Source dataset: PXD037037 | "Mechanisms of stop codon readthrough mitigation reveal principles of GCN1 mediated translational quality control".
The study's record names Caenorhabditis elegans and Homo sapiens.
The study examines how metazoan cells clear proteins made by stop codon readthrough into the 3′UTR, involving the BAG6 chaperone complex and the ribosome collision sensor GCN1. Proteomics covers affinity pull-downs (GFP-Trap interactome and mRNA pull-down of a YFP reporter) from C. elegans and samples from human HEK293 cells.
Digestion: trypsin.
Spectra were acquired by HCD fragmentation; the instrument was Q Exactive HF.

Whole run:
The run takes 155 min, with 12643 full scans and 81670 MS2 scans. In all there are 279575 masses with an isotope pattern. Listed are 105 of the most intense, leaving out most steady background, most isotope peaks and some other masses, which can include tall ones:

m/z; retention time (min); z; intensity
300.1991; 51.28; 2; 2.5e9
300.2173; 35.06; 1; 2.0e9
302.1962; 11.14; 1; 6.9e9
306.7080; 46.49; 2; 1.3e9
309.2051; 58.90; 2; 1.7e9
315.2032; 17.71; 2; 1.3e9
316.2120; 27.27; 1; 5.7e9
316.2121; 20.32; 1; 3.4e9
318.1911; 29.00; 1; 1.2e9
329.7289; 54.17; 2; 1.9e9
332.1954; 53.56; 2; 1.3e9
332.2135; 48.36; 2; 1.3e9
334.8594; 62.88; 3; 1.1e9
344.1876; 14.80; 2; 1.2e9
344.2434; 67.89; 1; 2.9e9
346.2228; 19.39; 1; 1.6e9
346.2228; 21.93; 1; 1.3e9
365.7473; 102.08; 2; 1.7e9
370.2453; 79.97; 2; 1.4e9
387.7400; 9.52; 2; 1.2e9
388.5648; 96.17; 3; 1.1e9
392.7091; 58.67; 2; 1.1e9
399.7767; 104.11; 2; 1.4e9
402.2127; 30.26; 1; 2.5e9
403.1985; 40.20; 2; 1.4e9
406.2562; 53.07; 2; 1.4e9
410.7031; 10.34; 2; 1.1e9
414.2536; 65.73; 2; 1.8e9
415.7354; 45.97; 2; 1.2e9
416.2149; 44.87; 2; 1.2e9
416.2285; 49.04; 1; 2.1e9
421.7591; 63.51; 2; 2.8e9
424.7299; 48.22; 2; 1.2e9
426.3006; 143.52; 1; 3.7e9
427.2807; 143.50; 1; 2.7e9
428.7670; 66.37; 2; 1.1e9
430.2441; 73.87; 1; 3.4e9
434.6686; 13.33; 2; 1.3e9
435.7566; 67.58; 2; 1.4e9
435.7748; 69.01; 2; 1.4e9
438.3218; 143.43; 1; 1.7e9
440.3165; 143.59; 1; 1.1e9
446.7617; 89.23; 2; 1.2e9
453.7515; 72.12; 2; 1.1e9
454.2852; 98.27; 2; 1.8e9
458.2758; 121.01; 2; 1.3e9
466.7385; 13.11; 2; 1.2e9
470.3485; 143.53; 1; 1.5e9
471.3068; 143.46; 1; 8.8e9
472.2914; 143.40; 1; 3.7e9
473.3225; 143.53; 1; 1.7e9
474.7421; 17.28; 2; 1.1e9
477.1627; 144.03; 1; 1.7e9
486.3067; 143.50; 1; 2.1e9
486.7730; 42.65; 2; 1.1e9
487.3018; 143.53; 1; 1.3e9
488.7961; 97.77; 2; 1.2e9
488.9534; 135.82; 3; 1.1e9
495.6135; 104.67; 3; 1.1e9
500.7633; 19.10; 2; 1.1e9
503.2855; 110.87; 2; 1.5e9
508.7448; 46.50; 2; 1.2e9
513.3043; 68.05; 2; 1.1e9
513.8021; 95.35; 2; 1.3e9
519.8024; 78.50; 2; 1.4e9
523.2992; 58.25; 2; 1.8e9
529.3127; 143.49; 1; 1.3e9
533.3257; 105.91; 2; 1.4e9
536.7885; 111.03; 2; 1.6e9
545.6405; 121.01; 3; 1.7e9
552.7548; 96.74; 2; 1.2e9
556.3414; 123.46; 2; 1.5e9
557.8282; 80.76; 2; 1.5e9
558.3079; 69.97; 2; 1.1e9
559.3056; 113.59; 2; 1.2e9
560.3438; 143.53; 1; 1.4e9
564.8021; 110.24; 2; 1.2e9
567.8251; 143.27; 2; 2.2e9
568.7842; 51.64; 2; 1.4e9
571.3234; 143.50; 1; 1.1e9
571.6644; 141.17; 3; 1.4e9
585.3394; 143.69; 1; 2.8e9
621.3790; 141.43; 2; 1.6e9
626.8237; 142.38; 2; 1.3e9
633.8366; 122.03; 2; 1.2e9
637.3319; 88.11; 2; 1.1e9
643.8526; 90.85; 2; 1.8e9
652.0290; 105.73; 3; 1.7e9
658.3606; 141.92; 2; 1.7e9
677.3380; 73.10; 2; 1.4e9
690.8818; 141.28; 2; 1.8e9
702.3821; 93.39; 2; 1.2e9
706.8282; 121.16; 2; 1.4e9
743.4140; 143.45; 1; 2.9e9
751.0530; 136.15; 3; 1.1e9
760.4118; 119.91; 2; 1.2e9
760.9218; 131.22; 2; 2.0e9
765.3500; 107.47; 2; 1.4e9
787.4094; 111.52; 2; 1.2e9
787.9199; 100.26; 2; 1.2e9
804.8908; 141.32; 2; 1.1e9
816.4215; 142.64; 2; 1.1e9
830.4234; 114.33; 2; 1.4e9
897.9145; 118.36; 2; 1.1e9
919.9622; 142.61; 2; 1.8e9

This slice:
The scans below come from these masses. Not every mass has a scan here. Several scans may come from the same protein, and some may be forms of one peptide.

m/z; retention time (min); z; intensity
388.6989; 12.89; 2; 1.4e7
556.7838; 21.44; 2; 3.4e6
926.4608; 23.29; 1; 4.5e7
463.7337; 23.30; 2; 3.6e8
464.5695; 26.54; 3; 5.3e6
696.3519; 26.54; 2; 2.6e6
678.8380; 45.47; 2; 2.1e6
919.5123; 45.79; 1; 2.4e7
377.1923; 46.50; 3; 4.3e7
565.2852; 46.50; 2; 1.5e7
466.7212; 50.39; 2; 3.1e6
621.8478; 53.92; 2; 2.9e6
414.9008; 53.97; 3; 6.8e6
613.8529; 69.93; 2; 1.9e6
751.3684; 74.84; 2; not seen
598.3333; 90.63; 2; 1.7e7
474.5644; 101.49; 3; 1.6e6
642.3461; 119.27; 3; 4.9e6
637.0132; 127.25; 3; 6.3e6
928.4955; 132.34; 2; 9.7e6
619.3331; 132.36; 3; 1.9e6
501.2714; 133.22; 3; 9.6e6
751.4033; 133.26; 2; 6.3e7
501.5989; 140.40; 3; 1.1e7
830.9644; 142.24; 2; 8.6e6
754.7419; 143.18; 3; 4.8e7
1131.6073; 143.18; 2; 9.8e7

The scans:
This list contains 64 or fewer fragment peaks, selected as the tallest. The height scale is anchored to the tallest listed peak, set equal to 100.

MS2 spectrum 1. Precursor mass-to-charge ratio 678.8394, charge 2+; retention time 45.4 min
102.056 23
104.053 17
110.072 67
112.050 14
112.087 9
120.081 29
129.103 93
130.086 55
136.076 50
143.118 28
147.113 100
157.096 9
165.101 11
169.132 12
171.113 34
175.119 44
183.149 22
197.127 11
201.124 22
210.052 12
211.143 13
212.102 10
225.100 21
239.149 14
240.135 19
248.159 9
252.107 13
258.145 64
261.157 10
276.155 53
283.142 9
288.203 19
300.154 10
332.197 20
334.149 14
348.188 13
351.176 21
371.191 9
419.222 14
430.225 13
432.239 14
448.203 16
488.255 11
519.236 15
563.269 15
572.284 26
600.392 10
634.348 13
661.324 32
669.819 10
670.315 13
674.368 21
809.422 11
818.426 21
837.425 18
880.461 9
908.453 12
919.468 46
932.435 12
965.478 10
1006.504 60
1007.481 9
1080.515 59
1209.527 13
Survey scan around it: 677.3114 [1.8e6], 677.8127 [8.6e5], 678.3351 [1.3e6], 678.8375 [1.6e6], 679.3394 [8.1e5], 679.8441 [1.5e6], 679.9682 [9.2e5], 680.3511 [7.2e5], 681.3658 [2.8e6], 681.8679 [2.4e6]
Match: VNHSTGGVEMLGR 95%
Protein: Acetoacetyl-CoA synthetase (sur-5, Q21166)
Marked peaks:
imm(E) 102.056
imm(M) 104.053
imm(H) 110.072
imm(R-NH3) 112.087
y(1) 175.119
b(3)-NH3 334.149
b(3) 351.176
b(11)++ 563.269
y(11)++ 572.284
precursor-H2O++ 669.819
precursor-NH3++ 670.315
y(8) 818.426
y(9) 919.468
y(10) 1006.504

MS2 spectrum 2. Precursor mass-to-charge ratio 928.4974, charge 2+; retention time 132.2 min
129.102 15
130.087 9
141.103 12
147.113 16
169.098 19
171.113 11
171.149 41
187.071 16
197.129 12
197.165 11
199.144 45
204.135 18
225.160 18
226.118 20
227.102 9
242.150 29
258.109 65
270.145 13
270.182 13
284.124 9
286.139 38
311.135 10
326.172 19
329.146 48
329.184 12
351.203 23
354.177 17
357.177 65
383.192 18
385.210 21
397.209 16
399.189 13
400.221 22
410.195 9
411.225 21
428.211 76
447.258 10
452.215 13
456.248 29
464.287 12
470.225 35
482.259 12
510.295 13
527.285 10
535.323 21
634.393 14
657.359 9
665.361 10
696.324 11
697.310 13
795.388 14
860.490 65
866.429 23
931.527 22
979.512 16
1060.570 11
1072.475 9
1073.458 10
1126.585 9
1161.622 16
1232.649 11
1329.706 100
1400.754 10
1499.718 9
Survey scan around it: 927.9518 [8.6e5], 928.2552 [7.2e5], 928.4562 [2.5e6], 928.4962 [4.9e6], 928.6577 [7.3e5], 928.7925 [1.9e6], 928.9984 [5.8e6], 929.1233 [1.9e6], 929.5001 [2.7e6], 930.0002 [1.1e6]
Match: VVADAAPATEAPEVALFGK 99%
Protein: Small ribosomal subunit protein uS7 (rps-5, P49041)
Marked peaks:
y(1)-H2O 129.102
y(1)-NH3 130.087
y(1) 147.113
a(2) 171.149
b(2) 199.144
y(2) 204.135
int ADA 258.109
int PAT 270.145
b(3) 270.182
int VAD 286.139
int PEV 326.172
int ADAA 329.146
y(3) 351.203
int VADA 357.177
b(4) 385.210
int APEV 397.209
int PATE 399.189
y(4)-NH3 447.258
b(5) 456.248
y(4) 464.287
int PATEA 470.225
int PEVAL 510.295
b(6) 527.285
y(5) 535.323
y(6) 634.393
int PEVALF 657.359
y(13)++ 665.361
y(8) 860.490
y(9) 931.527
y(10) 1060.570
y(11) 1161.622
y(12) 1232.649
y(13) 1329.706
y(14) 1400.754

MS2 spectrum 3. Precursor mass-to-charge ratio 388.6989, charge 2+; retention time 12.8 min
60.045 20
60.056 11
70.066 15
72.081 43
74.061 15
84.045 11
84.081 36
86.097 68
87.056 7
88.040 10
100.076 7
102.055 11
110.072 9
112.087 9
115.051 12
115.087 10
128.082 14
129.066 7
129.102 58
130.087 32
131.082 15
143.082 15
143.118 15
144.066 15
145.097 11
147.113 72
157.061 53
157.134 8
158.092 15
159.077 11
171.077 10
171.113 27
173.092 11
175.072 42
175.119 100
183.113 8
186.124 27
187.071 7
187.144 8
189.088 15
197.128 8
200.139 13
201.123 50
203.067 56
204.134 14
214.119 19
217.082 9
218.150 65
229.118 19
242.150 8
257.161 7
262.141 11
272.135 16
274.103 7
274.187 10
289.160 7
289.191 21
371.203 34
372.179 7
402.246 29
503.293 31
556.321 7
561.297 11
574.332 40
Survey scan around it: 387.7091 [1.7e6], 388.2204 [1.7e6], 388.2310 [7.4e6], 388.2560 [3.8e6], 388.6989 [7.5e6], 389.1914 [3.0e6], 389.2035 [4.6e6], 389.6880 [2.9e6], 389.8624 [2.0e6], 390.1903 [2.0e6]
Match: SDATLNR 85%
Protein: Acetoacetyl-CoA synthetase (sur-5, Q21166)
Marked peaks:
a(1) 60.045
imm(T) 74.061
imm(L/I) 86.097
imm(N) 87.056
imm(D) 88.040
imm(R-NH3) 112.087
y(1)-NH3 158.092
a(2) 175.072
y(1) 175.119
b(2) 203.067
y(2)-NH3 272.135
b(3) 274.103
y(2) 289.160
y(3) 402.246
y(4) 503.293
y(5)-H2O 556.321
y(5) 574.332

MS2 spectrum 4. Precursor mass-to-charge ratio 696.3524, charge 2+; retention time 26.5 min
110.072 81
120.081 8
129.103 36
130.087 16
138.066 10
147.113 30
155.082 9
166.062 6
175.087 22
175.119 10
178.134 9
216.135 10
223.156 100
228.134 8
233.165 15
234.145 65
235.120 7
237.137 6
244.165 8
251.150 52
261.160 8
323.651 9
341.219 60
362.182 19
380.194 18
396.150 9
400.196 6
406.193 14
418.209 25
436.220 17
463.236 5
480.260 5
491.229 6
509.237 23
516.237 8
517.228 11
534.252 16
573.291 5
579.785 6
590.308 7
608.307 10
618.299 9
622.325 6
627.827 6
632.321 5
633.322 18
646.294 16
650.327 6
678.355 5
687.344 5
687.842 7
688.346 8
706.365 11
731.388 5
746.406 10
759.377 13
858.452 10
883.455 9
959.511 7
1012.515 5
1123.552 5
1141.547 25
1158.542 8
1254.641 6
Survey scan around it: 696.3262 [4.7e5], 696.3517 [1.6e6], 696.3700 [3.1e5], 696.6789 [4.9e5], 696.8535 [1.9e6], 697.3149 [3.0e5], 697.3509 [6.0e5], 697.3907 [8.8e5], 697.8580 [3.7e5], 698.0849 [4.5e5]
Match: HIEEHLVQGDSK 99%
Protein: Acetoacetyl-CoA synthetase (sur-5, Q21166)
Marked peaks:
imm(H) 110.072
y(1)-H2O 129.103
y(1)-NH3 130.087
y(1) 147.113
y(2)-H2O 216.135
a(2) 223.156
int VQ 228.134
y(2) 234.145
b(2) 251.150
int LVQ 341.219
b(3)-H2O 362.182
b(3) 380.194
int EEH 396.150
y(4) 406.193
b(4)-H2O 491.229
b(4) 509.237
y(5)-H2O 516.237
y(5)-NH3 517.228
y(5) 534.252
b(10)++ 579.785
a(5) 618.299
y(11)++ 627.827
y(6) 633.322
b(5) 646.294
precursor-H2O++ 687.344
precursor-NH3++ 687.842
precursor-NH3++ iso1 688.346
a(6) 731.388
y(7) 746.406
b(6) 759.377
b(7) 858.452
y(8) 883.455
y(9) 1012.515
y(10)-H2O 1123.552
y(10) 1141.547
b(10) 1158.542
y(11) 1254.641

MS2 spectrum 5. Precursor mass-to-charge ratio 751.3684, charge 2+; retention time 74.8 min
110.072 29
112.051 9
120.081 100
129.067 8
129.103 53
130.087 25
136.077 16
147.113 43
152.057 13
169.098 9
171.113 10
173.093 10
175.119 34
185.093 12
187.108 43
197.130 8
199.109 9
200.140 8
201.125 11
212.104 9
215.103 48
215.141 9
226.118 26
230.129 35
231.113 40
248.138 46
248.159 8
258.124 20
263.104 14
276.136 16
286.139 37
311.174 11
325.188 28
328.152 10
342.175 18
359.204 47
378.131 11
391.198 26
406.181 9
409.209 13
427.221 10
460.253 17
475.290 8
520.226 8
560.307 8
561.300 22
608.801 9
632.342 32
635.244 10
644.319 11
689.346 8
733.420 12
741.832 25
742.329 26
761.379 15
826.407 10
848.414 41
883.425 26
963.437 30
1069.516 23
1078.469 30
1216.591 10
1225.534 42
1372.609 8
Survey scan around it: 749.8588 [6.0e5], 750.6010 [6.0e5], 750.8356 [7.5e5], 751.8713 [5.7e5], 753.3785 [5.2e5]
Match: DVAFSVGHEQDGIK 99%
Protein: Probable peptidyl-glycine alpha-amidating monooxygenase pamn-1 (pamn-1, P83388)
Marked peaks:
imm(H) 110.072
imm(F) 120.081
y(1)-H2O 129.103
y(1)-NH3 130.087
y(1) 147.113
a(2) 187.108
b(2) 215.103
b(3) 286.139
int FSVG 391.198
y(5) 560.307
y(11)++ 608.801
y(12)++ 644.319
y(6) 689.346
y(7) 826.407
y(8) 883.425
y(10) 1069.516
y(11) 1216.591

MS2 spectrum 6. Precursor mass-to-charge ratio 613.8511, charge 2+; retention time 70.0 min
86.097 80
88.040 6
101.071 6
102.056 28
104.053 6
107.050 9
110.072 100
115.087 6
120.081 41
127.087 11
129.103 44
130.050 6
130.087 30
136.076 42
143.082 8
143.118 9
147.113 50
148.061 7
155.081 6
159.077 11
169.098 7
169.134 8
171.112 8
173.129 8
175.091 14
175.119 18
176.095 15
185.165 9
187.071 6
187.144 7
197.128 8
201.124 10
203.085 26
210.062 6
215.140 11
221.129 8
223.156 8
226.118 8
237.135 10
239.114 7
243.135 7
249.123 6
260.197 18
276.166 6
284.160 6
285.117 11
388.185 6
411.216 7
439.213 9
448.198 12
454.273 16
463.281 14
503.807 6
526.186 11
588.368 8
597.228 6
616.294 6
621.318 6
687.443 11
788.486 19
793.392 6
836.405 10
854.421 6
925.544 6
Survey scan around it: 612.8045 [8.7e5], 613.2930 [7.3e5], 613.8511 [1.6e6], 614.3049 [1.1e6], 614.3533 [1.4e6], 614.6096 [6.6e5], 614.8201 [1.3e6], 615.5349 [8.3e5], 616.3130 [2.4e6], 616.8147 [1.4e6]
Match: AMVHTVGGTLLK 99%
Protein: Acetoacetyl-CoA synthetase (sur-5, Q21166)
Marked peaks:
imm(L/I) 86.097
imm(M) 104.053
imm(H) 110.072
y(1)-H2O 129.103
y(1)-NH3 130.087
y(1) 147.113
int GT 159.077
int TV-CO 173.129
a(2) 175.091
int TL-CO 187.144
int TL-H2O 197.128
int TV 201.124
b(2) 203.085
int TL 215.140
int VH 237.135
int HT 239.114
y(2) 260.197
a(4) 411.216
b(4) 439.213
y(9)-H2O++ 454.273
y(9)++ 463.281
y(10)-H2O++ 503.807
y(6) 588.368
b(6)-H2O 621.318
y(7) 687.443
y(8) 788.486
b(9)-H2O 836.405
b(9) 854.421
y(9) 925.544

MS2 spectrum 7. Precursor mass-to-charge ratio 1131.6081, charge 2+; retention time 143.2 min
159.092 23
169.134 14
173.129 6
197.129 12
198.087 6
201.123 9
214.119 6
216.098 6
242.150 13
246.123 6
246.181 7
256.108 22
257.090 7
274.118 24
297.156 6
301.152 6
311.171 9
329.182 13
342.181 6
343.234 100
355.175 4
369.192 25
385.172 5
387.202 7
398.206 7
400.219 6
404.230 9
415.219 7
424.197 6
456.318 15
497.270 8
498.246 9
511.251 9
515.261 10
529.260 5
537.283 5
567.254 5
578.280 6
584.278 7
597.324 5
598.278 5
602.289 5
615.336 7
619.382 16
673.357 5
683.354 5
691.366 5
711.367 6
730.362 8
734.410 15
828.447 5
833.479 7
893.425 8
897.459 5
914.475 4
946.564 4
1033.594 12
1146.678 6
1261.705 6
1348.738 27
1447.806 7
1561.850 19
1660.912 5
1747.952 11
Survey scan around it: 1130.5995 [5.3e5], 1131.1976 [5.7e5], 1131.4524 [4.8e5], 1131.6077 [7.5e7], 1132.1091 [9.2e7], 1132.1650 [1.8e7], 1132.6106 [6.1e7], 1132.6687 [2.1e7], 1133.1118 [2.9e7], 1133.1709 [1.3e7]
Match: WSLQSVNVSDISLVDYIPVK 99%
Protein: Small ribosomal subunit protein uS7 (rps-5, P49041)
Marked peaks:
imm(W) 159.092
int PV-CO 169.134
int SL-CO 173.129
int PV 197.129
int QS-H2O 198.087
int SL 201.123
int VN 214.119
int QS 216.098
int LQ 242.150
a(2) 246.123
y(2) 246.181
b(2)-H2O 256.108
b(2) 274.118
int SVN 301.152
int SLQ-H2O 311.171
int SLQ 329.182
y(3) 343.234
b(3)-H2O 369.192
b(3) 387.202
int SVNV 400.219
int VSDI 415.219
y(4) 456.318
b(4) 515.261
b(5)-H2O 584.278
b(5) 602.289
y(5) 619.382
b(6)-H2O 683.354
y(6) 734.410
y(7) 833.479
b(8) 914.475
y(8) 946.564
y(9) 1033.594
y(10) 1146.678
y(11) 1261.705
y(12) 1348.738
y(13) 1447.806
y(14) 1561.850
y(15) 1660.912
y(16) 1747.952

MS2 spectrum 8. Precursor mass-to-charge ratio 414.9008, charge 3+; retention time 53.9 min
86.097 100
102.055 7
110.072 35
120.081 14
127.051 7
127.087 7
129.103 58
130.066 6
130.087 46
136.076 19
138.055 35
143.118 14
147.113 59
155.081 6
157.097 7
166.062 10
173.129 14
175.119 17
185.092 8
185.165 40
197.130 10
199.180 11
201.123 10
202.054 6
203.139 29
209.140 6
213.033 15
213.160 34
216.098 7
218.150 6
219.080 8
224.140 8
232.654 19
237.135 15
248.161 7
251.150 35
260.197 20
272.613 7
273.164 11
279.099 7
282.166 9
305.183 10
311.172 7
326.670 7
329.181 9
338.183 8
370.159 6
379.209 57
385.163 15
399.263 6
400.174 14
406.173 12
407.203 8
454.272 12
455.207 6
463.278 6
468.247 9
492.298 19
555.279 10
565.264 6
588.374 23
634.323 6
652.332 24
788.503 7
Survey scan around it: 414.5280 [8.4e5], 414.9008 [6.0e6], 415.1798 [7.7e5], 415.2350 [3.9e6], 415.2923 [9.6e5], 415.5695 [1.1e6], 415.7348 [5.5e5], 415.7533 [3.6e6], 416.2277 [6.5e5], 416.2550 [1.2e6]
Against scan 6, this peptide measures about 15.99 Da heavier. Shared peaks include that scan's y(1), y(2), y(6) and y(9)++. Moved by the same mass: that scan's b(2) to 219.080, b(4) to 455.207.
Match: AM[+15.9949]VHTVGGTLLK 99%
Protein: Acetoacetyl-CoA synthetase (sur-5, Q21166)
Marked peaks:
imm(L/I) 86.097
imm(H) 110.072
y(1)-H2O 129.103
y(1)-NH3 130.087
y(1) 147.113
b(2)-CH4SO 155.081
int GGT 216.098
b(2) 219.080
y(2) 260.197
int GGTL 329.181
int VHT 338.183
y(9)-H2O++ 454.272
b(4) 455.207
y(9)++ 463.278
y(6) 588.374

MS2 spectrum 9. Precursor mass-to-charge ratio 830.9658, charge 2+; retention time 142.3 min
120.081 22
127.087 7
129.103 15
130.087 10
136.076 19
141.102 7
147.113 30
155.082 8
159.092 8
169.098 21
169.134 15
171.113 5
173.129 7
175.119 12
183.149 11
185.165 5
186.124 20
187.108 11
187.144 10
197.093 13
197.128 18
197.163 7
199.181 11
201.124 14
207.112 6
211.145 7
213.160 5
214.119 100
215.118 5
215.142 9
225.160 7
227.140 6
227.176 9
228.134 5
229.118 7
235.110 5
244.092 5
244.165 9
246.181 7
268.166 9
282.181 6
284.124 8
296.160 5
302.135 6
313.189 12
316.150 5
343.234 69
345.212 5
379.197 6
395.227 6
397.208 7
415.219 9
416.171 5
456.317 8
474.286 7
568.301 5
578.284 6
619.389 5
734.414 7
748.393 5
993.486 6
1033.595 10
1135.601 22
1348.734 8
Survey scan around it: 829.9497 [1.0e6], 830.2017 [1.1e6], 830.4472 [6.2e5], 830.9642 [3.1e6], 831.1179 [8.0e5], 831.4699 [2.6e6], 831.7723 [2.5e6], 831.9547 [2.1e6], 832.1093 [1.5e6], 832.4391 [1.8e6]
Relative to scan 7, this peptide measures about 601.28 Da lighter. Recurring here: that scan's y(2), y(3), y(4), y(5), y(6), y(9) and y(12). Shifted by that mass: that scan's b(8) to 313.189 (b(3) here).
Match: VNVSDISLVDYIPVK 99%
Protein: Small ribosomal subunit protein uS7 (rps-5, P49041)
Marked peaks:
y(1)-H2O 129.103
y(1)-NH3 130.087
imm(Y) 136.076
y(1) 147.113
int VS-H2O 169.098
int PV-CO 169.134
int IS-CO 173.129
int IP-CO 183.149
int LV-CO 185.165
a(2) 186.124
int VS 187.108
b(2)-NH3 197.093
int PV 197.128
int IS 201.124
int IP 211.145
int LV 213.160
b(2) 214.119
int DI 229.118
y(2) 246.181
int VSD-H2O 284.124
b(3)-NH3 296.160
int VSD 302.135
b(3) 313.189
int SDI 316.150
y(3) 343.234
int VSDI 415.219
y(4) 456.317
y(5) 619.389
y(6) 734.414
y(9) 1033.595
y(12) 1348.734

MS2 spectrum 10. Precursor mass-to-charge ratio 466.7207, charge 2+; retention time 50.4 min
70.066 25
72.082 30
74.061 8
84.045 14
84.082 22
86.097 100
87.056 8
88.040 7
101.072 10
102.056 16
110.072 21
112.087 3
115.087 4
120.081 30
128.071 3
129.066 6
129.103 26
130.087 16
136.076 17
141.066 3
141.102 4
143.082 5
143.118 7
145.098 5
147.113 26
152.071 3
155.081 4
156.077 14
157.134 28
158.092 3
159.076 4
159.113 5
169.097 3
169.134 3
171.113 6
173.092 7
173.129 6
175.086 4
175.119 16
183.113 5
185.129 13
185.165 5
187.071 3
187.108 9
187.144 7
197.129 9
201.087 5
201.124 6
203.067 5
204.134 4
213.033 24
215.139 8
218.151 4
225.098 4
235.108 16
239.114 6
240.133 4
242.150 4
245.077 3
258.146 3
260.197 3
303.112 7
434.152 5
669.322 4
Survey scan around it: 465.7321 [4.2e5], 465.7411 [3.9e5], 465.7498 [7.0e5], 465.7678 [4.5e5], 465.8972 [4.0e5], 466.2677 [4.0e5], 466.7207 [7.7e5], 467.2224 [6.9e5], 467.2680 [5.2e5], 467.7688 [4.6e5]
Match: LANSLMM[+15.9949]H 35%
Protein: Small ribosomal subunit protein uS7 (rps-5, P49041), if the peptide is right
Marked peaks:
imm(L/I) 86.097
imm(N) 87.056
imm(H) 110.072
y(1) 156.077
a(2) 157.134
b(2) 185.129
y(2)-CH4SO 239.114
y(2) 303.112
y(3) 434.152

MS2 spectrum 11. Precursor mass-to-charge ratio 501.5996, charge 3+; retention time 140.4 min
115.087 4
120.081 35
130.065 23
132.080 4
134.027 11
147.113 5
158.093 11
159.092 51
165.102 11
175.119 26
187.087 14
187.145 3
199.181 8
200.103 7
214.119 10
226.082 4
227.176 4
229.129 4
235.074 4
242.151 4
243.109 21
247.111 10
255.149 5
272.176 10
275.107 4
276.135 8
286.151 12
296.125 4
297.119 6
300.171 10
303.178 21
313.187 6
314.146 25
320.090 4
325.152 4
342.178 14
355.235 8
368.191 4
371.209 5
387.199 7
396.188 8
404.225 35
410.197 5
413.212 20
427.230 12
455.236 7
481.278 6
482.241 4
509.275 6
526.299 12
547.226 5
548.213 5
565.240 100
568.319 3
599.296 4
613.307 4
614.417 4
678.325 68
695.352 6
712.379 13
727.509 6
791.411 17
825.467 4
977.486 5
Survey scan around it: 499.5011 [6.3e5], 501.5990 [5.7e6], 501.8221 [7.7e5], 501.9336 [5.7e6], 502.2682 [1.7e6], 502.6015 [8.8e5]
Match: no peptide assigned

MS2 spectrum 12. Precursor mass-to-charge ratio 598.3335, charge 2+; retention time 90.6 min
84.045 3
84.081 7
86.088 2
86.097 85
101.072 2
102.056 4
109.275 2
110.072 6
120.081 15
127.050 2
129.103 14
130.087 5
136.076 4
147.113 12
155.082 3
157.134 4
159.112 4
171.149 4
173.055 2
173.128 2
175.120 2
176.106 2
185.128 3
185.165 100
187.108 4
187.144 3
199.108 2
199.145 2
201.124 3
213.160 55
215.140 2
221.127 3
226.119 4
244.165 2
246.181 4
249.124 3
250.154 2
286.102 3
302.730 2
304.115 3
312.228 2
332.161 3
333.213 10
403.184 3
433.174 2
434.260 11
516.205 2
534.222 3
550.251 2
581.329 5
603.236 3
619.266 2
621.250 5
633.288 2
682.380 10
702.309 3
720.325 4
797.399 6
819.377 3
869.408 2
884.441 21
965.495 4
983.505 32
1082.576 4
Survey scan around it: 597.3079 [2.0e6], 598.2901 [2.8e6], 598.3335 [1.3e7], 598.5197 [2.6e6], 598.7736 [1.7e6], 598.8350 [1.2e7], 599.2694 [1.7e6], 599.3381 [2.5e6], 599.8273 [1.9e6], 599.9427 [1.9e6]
Match: IVVSDTFTSVK 99%
Protein: Acetoacetyl-CoA synthetase (sur-5, Q21166)
Marked peaks:
imm(K-NH3) 84.081
imm(L/I) 86.097
imm(F) 120.081
y(1)-H2O 129.103
y(1)-NH3 130.087
y(1) 147.113
int VS-CO 159.112
int VV-CO 171.149
a(2) 185.165
int VS 187.108
int VV 199.145
b(2) 213.160
int TF-CO 221.127
y(2) 246.181
int TF 249.124
int SDT-H2O 286.102
int SDT 304.115
b(3) 312.228
y(3) 333.213
int VSDT 403.184
y(4) 434.260
y(5) 581.329
y(6) 682.380
y(7) 797.399
y(8) 884.441
y(9)-H2O 965.495
y(9) 983.505
y(10) 1082.576

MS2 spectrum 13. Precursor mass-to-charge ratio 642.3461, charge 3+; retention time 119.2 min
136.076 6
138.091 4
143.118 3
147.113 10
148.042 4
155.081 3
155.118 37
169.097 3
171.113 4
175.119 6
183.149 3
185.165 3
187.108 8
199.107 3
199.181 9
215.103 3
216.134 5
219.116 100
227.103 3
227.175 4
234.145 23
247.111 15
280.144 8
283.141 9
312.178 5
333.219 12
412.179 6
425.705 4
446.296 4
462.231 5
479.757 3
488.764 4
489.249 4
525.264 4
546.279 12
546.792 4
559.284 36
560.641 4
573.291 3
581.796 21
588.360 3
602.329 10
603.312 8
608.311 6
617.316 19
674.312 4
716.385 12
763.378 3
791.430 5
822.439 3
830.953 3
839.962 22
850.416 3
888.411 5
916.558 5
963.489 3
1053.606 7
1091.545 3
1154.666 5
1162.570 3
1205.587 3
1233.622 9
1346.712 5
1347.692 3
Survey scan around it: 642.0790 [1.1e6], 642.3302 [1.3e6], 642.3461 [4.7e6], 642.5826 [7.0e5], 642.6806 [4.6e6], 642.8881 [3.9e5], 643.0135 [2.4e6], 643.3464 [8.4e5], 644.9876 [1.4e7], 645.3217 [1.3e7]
Match: M[+15.9949]VPGQELTHSIQAAIVSK 99%
Protein: Acetoacetyl-CoA synthetase (sur-5, Q21166)
Marked peaks:
y(1) 147.113
y(2)-H2O 216.134
a(2) 219.116
y(2) 234.145
b(2) 247.111
int PGQ 283.141
y(3) 333.219
y(4) 446.296
int PGQEL 525.264
y(15)++ 791.430
y(16)-H2O++ 830.953
y(16)++ 839.962
y(9) 916.558
y(10) 1053.606
y(11) 1154.666

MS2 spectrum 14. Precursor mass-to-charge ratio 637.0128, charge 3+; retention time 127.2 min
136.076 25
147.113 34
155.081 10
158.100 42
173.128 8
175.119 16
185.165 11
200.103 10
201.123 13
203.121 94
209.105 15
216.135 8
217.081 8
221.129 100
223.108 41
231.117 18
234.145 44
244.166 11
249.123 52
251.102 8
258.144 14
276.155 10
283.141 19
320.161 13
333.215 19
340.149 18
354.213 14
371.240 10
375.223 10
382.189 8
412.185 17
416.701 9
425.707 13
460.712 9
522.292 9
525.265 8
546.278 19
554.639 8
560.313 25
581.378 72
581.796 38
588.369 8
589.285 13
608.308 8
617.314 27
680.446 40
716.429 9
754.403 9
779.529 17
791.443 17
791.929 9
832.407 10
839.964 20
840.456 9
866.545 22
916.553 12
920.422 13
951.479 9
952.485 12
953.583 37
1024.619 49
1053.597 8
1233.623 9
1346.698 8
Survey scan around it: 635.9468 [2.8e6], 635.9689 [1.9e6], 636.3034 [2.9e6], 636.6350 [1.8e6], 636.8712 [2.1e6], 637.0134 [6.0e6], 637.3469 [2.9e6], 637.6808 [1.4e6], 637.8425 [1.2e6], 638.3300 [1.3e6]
Compared with scan 13, this peptide measures about 16.00 Da lighter. Recurring here: that scan's y(1), y(2), y(3), y(9), y(10), y(15)++ and y(16)++. Shifted by that mass: that scan's b(2) to 231.117.
Match: MVPGQELTHSIQAAIVSK 99%
Protein: Acetoacetyl-CoA synthetase (sur-5, Q21166)
Marked peaks:
y(1) 147.113
a(2) 203.121
y(2)-H2O 216.135
b(2) 231.117
y(2) 234.145
int PGQ 283.141
y(3) 333.215
int PGQE 412.185
int PGQEL 525.265
y(16)+++ 560.313
y(6) 588.369
y(7) 716.429
y(14)-NH3++ 754.403
y(15)++ 791.443
y(16)++ 839.964
y(9) 916.553
y(10) 1053.597

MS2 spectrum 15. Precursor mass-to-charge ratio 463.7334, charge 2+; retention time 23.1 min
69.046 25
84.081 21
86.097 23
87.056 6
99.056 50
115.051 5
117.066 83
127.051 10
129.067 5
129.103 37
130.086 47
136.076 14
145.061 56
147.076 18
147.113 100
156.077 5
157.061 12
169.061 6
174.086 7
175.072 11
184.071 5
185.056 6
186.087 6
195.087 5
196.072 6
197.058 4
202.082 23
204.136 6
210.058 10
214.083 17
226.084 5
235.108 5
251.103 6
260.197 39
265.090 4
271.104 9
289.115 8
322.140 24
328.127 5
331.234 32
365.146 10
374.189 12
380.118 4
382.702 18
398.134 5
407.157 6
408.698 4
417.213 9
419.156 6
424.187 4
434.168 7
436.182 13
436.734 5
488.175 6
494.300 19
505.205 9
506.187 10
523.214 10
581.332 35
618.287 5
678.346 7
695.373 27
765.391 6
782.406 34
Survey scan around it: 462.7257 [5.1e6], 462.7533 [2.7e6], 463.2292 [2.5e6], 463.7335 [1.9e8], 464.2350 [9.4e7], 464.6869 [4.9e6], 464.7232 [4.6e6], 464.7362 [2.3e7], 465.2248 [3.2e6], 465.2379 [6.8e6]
Match: GSSNSYAIK 99%
Protein: Small ribosomal subunit protein uS7 (rps-5, P49041) (or a close relative)
Marked peaks:
imm(K-NH3) 84.081
imm(L/I) 86.097
imm(N) 87.056
a(2) 117.066
b(2)-H2O 127.051
y(1)-H2O 129.103
y(1)-NH3 130.086
imm(Y) 136.076
b(2) 145.061
int SS-CO 147.076
y(1) 147.113
int SS-H2O 157.061
int SN-CO 174.086
int SS 175.072
int SN-H2O 184.071
int SN 202.082
b(3)-H2O 214.083
int YA 235.108
int SY 251.103
y(2) 260.197
int SSN-H2O 271.104
int SSN 289.115
int SYA 322.140
b(4)-H2O 328.127
y(3) 331.234
int NSY 365.146
y(7)-H2O++ 382.702
int NSYA 436.182
y(4) 494.300
y(5) 581.332
y(6)-NH3 678.346
y(6) 695.373
y(7) 782.406

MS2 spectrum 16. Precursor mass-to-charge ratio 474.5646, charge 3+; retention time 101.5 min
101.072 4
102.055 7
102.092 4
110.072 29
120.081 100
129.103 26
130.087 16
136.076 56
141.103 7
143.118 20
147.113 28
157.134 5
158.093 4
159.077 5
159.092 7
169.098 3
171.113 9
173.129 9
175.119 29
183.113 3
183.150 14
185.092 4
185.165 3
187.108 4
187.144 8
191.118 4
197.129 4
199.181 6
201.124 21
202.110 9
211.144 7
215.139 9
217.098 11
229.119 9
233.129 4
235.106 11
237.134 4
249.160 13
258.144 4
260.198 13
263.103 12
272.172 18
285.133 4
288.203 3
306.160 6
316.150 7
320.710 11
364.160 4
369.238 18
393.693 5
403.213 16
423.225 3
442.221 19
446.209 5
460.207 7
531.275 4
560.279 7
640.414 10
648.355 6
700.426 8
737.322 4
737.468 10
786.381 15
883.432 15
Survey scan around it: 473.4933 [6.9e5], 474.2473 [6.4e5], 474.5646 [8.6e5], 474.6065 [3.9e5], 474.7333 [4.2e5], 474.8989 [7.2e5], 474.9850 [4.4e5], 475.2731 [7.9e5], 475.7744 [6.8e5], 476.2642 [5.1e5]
Match: FDLYPPEHFEK 99%
Protein: thiosulfate sulfurtransferase (mpst-3, H9G340)
Marked peaks:
imm(E) 102.055
imm(H) 110.072
imm(F) 120.081
y(1)-H2O 129.103
y(1)-NH3 130.087
imm(Y) 136.076
y(1) 147.113
int DL-CO 201.124
int DL 229.119
a(2) 235.106
y(2)-H2O 258.144
b(2) 263.103
int HF 285.133
int PEH 364.160
y(6)++ 393.693
y(3) 423.225
y(7)++ 442.221
y(4) 560.279
int PPEHFE 737.322
y(6) 786.381
y(7) 883.432

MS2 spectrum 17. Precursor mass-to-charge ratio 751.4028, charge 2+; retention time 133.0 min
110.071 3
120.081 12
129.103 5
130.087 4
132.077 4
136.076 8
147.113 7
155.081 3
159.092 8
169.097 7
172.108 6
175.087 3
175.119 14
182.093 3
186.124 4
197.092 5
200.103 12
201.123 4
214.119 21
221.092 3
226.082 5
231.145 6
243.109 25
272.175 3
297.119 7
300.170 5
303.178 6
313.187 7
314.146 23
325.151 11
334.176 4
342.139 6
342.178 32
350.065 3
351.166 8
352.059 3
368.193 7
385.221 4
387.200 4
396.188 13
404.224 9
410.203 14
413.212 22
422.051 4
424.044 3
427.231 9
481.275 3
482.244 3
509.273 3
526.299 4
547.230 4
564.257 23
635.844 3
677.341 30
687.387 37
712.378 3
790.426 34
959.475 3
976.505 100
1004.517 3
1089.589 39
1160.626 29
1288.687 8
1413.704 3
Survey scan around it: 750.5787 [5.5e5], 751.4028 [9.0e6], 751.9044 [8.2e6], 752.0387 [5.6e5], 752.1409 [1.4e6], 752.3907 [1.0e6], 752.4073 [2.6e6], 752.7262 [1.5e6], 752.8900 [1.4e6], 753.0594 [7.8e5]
Match: VNQAIWLLC[+57.0215]TGAR 99%
Protein: Small ribosomal subunit protein uS7 (rps-5, P49041) (or a close relative)
Marked peaks:
imm(W) 159.092
int QA-CO 172.108
y(1) 175.119
a(2) 186.124
b(2)-NH3 197.092
int QA 200.103
b(2) 214.119
int NQ 243.109
int IW-CO 272.175
int IW 300.170
y(3) 303.178
int QAI 313.187
int NQA 314.146
b(3)-NH3 325.151
b(3) 342.178
a(4) 385.221
y(4)-NH3 387.200
b(4)-NH3 396.188
y(4) 404.224
b(4) 413.212
int NQAI 427.231
b(5)-NH3 509.273
b(5) 526.299
y(5)-NH3 547.230
y(5) 564.257
y(11)-H2O++ 635.844
y(6) 677.341
b(6) 712.378
y(7) 790.426
y(8)-NH3 959.475
y(8) 976.505
y(9) 1089.589
y(10) 1160.626
y(11) 1288.687

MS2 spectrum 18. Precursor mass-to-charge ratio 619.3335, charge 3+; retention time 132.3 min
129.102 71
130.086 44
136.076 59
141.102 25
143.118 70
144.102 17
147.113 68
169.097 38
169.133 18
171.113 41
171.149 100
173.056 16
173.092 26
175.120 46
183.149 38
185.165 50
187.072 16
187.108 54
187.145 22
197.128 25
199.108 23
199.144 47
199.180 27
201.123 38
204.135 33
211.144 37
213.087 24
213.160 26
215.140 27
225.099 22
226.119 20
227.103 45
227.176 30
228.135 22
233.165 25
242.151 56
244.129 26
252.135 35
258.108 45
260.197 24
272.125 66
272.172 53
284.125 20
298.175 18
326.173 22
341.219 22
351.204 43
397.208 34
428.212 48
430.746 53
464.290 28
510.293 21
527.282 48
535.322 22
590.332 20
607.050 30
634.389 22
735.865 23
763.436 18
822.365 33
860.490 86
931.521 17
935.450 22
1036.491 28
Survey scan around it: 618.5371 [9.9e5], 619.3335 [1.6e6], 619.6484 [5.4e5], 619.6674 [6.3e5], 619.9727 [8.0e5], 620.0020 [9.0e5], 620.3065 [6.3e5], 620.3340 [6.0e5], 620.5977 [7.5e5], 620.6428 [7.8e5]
Same neutral mass as scan 2, at another charge and at about the same time. The peaks in common include that scan's y(1), y(2), y(3), y(4), y(5), y(6), y(8) and y(9).
Match: VVADAAPATEAPEVALFGK 99%
Protein: Small ribosomal subunit protein uS7 (rps-5, P49041)
Marked peaks:
y(1)-H2O 129.102
y(1)-NH3 130.086
y(1) 147.113
a(2) 171.149
y(2)-NH3 187.108
b(2) 199.144
y(2) 204.135
int ADA 258.108
int PEV 326.173
y(3) 351.204
int APEV 397.208
y(8)++ 430.746
y(4) 464.290
int PEVAL 510.293
b(6) 527.282
y(5) 535.322
y(6) 634.389
y(7) 763.436
y(8) 860.490
y(9) 931.521

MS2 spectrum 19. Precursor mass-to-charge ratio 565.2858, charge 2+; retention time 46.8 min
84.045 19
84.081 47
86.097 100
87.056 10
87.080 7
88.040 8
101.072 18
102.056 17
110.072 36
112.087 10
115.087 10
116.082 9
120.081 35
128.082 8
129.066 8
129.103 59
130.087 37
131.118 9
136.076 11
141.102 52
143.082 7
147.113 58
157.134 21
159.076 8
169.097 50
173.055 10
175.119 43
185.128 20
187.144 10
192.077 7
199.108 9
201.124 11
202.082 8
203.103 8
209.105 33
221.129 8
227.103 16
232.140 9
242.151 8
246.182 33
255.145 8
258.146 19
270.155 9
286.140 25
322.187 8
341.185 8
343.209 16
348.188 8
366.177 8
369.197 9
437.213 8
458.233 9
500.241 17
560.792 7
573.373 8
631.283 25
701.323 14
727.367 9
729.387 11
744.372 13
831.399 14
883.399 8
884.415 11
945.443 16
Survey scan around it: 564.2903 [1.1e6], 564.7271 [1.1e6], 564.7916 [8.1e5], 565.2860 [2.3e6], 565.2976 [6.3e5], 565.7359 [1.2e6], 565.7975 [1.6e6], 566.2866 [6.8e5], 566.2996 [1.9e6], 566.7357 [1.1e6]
Match: LANSLMMHGR 99%
Protein: Small ribosomal subunit protein uS7 (rps-5, P49041)
Marked peaks:
imm(L/I) 86.097
imm(N) 87.056
imm(H) 110.072
imm(R-NH3) 112.087
a(2) 157.134
y(1) 175.119
b(2) 185.128
y(2) 232.140
y(3) 369.197
y(4) 500.241
y(5) 631.283
y(6) 744.372
y(7) 831.399
y(8) 945.443

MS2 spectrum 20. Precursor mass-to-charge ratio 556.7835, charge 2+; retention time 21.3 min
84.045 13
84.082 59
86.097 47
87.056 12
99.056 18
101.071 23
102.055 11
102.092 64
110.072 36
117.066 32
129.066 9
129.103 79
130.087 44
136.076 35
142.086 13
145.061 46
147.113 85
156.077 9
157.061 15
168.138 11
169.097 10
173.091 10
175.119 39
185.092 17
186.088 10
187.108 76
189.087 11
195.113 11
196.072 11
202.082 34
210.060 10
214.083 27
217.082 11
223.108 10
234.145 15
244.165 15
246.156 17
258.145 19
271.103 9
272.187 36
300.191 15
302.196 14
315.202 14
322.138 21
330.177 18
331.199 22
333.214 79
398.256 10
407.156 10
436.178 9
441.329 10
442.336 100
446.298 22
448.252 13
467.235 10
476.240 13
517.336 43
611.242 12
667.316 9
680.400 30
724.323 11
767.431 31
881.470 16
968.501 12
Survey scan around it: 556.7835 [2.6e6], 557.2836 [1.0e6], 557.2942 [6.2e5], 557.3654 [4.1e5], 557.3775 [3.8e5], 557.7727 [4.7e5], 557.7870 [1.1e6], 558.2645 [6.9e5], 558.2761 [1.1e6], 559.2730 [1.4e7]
Against scan 15, this peptide measures about 186.10 Da heavier. Shared peaks include scan 15's b(2) and y(1). Moved by the same mass: that scan's y(2) to 446.298 (y(3) here), y(3) to 517.336 (y(4) here), y(4) to 680.400 (y(5) here), y(5) to 767.431 (y(6) here), y(6) to 881.470 (y(7) here).
Match: GSSNSYAIK[+58.0055]K 75%
Protein: Small ribosomal subunit protein uS7 (rps-5, P49041) (or a close relative), if the peptide is right
Marked peaks:
imm(K-NH3) 84.082
imm(L/I) 86.097
imm(N) 87.056
a(2) 117.066
y(1)-H2O 129.103
y(1)-NH3 130.087
imm(Y) 136.076
b(2) 145.061
y(1) 147.113
b(3)-H2O 214.083
y(2)-H2O 315.202
int SYA 322.138
y(2) 333.214
y(3) 446.298
y(8)-NH3++ 476.240
y(4) 517.336
y(5) 680.400
y(6) 767.431
y(7) 881.470
y(8) 968.501

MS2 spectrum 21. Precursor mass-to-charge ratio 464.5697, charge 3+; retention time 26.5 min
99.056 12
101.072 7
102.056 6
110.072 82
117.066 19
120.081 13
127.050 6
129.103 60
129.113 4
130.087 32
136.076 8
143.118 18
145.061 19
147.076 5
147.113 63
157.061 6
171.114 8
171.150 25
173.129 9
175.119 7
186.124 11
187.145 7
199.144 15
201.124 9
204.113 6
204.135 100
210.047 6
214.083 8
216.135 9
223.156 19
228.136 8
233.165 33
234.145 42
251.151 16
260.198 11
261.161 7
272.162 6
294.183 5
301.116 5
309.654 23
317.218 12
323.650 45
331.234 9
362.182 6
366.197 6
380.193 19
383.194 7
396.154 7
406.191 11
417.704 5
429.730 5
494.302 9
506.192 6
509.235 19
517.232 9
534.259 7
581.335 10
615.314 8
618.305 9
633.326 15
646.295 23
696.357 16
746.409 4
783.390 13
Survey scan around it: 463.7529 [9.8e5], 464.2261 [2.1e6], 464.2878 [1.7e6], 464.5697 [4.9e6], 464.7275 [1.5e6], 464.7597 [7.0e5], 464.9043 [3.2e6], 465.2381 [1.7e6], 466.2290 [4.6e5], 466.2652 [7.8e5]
Same neutral mass as scan 4, in a different charge state and at about the same time. Shared peaks include scan 4's b(4), b(5), y(1), y(2), y(4), y(5), y(6) and y(7).
Match: HIEEHLVQGDSK 99%
Protein: Acetoacetyl-CoA synthetase (sur-5, Q21166)
Marked peaks:
imm(Q) 101.072
imm(E) 102.056
imm(H) 110.072
y(1)-H2O 129.103
y(1)-NH3 130.087
y(1) 147.113
y(2)-H2O 216.135
a(2) 223.156
int VQ 228.136
y(2) 234.145
b(2) 251.151
int QGD 301.116
b(5)++ 323.650
b(3)-H2O 362.182
b(3) 380.193
int EEH 396.154
y(4) 406.191
b(7)++ 429.730
b(4) 509.235
y(5)-NH3 517.232
y(5) 534.259
y(6)-H2O 615.314
y(6) 633.326
b(5) 646.295
y(7) 746.409

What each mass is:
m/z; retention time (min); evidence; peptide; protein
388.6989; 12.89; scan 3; SDATLNR; sur-5
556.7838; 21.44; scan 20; GSSNSYAIK[+58.0055]K (uncertain); rps-5 (or a close relative), if the peptide is right
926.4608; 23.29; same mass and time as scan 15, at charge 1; GSSNSYAIK; rps-5 (or a close relative)
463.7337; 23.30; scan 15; GSSNSYAIK; rps-5 (or a close relative)
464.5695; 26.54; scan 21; HIEEHLVQGDSK; sur-5
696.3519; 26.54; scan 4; HIEEHLVQGDSK; sur-5
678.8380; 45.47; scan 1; VNHSTGGVEMLGR; sur-5
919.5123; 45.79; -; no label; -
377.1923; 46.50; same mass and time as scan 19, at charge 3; LANSLMMHGR; rps-5
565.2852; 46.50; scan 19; LANSLMMHGR; rps-5
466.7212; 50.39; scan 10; LANSLMM[+15.9949]H (only a guess); rps-5, if the peptide is right
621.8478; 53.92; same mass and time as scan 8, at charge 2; AM[+15.9949]VHTVGGTLLK; sur-5
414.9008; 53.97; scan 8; AM[+15.9949]VHTVGGTLLK; sur-5
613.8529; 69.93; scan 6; AMVHTVGGTLLK; sur-5
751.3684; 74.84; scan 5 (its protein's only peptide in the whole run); DVAFSVGHEQDGIK; pamn-1 (rests on one peptide)
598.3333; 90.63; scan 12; IVVSDTFTSVK; sur-5
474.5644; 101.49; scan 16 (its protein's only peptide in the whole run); FDLYPPEHFEK; mpst-3 (rests on one peptide)
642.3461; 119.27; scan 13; M[+15.9949]VPGQELTHSIQAAIVSK; sur-5
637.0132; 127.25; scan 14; MVPGQELTHSIQAAIVSK; sur-5
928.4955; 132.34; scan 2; VVADAAPATEAPEVALFGK; rps-5
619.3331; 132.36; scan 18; VVADAAPATEAPEVALFGK; rps-5
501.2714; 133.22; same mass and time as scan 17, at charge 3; VNQAIWLLC[+57.0215]TGAR; rps-5 (or a close relative)
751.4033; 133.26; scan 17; VNQAIWLLC[+57.0215]TGAR; rps-5 (or a close relative)
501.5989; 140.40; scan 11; no label; -
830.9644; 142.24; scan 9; VNVSDISLVDYIPVK; rps-5
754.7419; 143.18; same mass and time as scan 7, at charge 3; WSLQSVNVSDISLVDYIPVK; rps-5
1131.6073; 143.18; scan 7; WSLQSVNVSDISLVDYIPVK; rps-5

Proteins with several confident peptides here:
- Scans 1, 3, 4, 6, 8, 12, 13, 14 and 21: 6 peptides of Acetoacetyl-CoA synthetase (sur-5, Q21166). These scans cover residues 264-274, 328-351, 558-577 and 621-638 of its 700 residues.
- Scans 2, 7, 9, 15, 17, 18 and 19: 6 peptides of Small ribosomal subunit protein uS7 (rps-5, P49041). These scans cover residues 10-48, 78-87, 153-165 and 189-197 of its 210 residues. 2 of the peptides could also come from a close relative. Scans 10 and 20 may belong here too.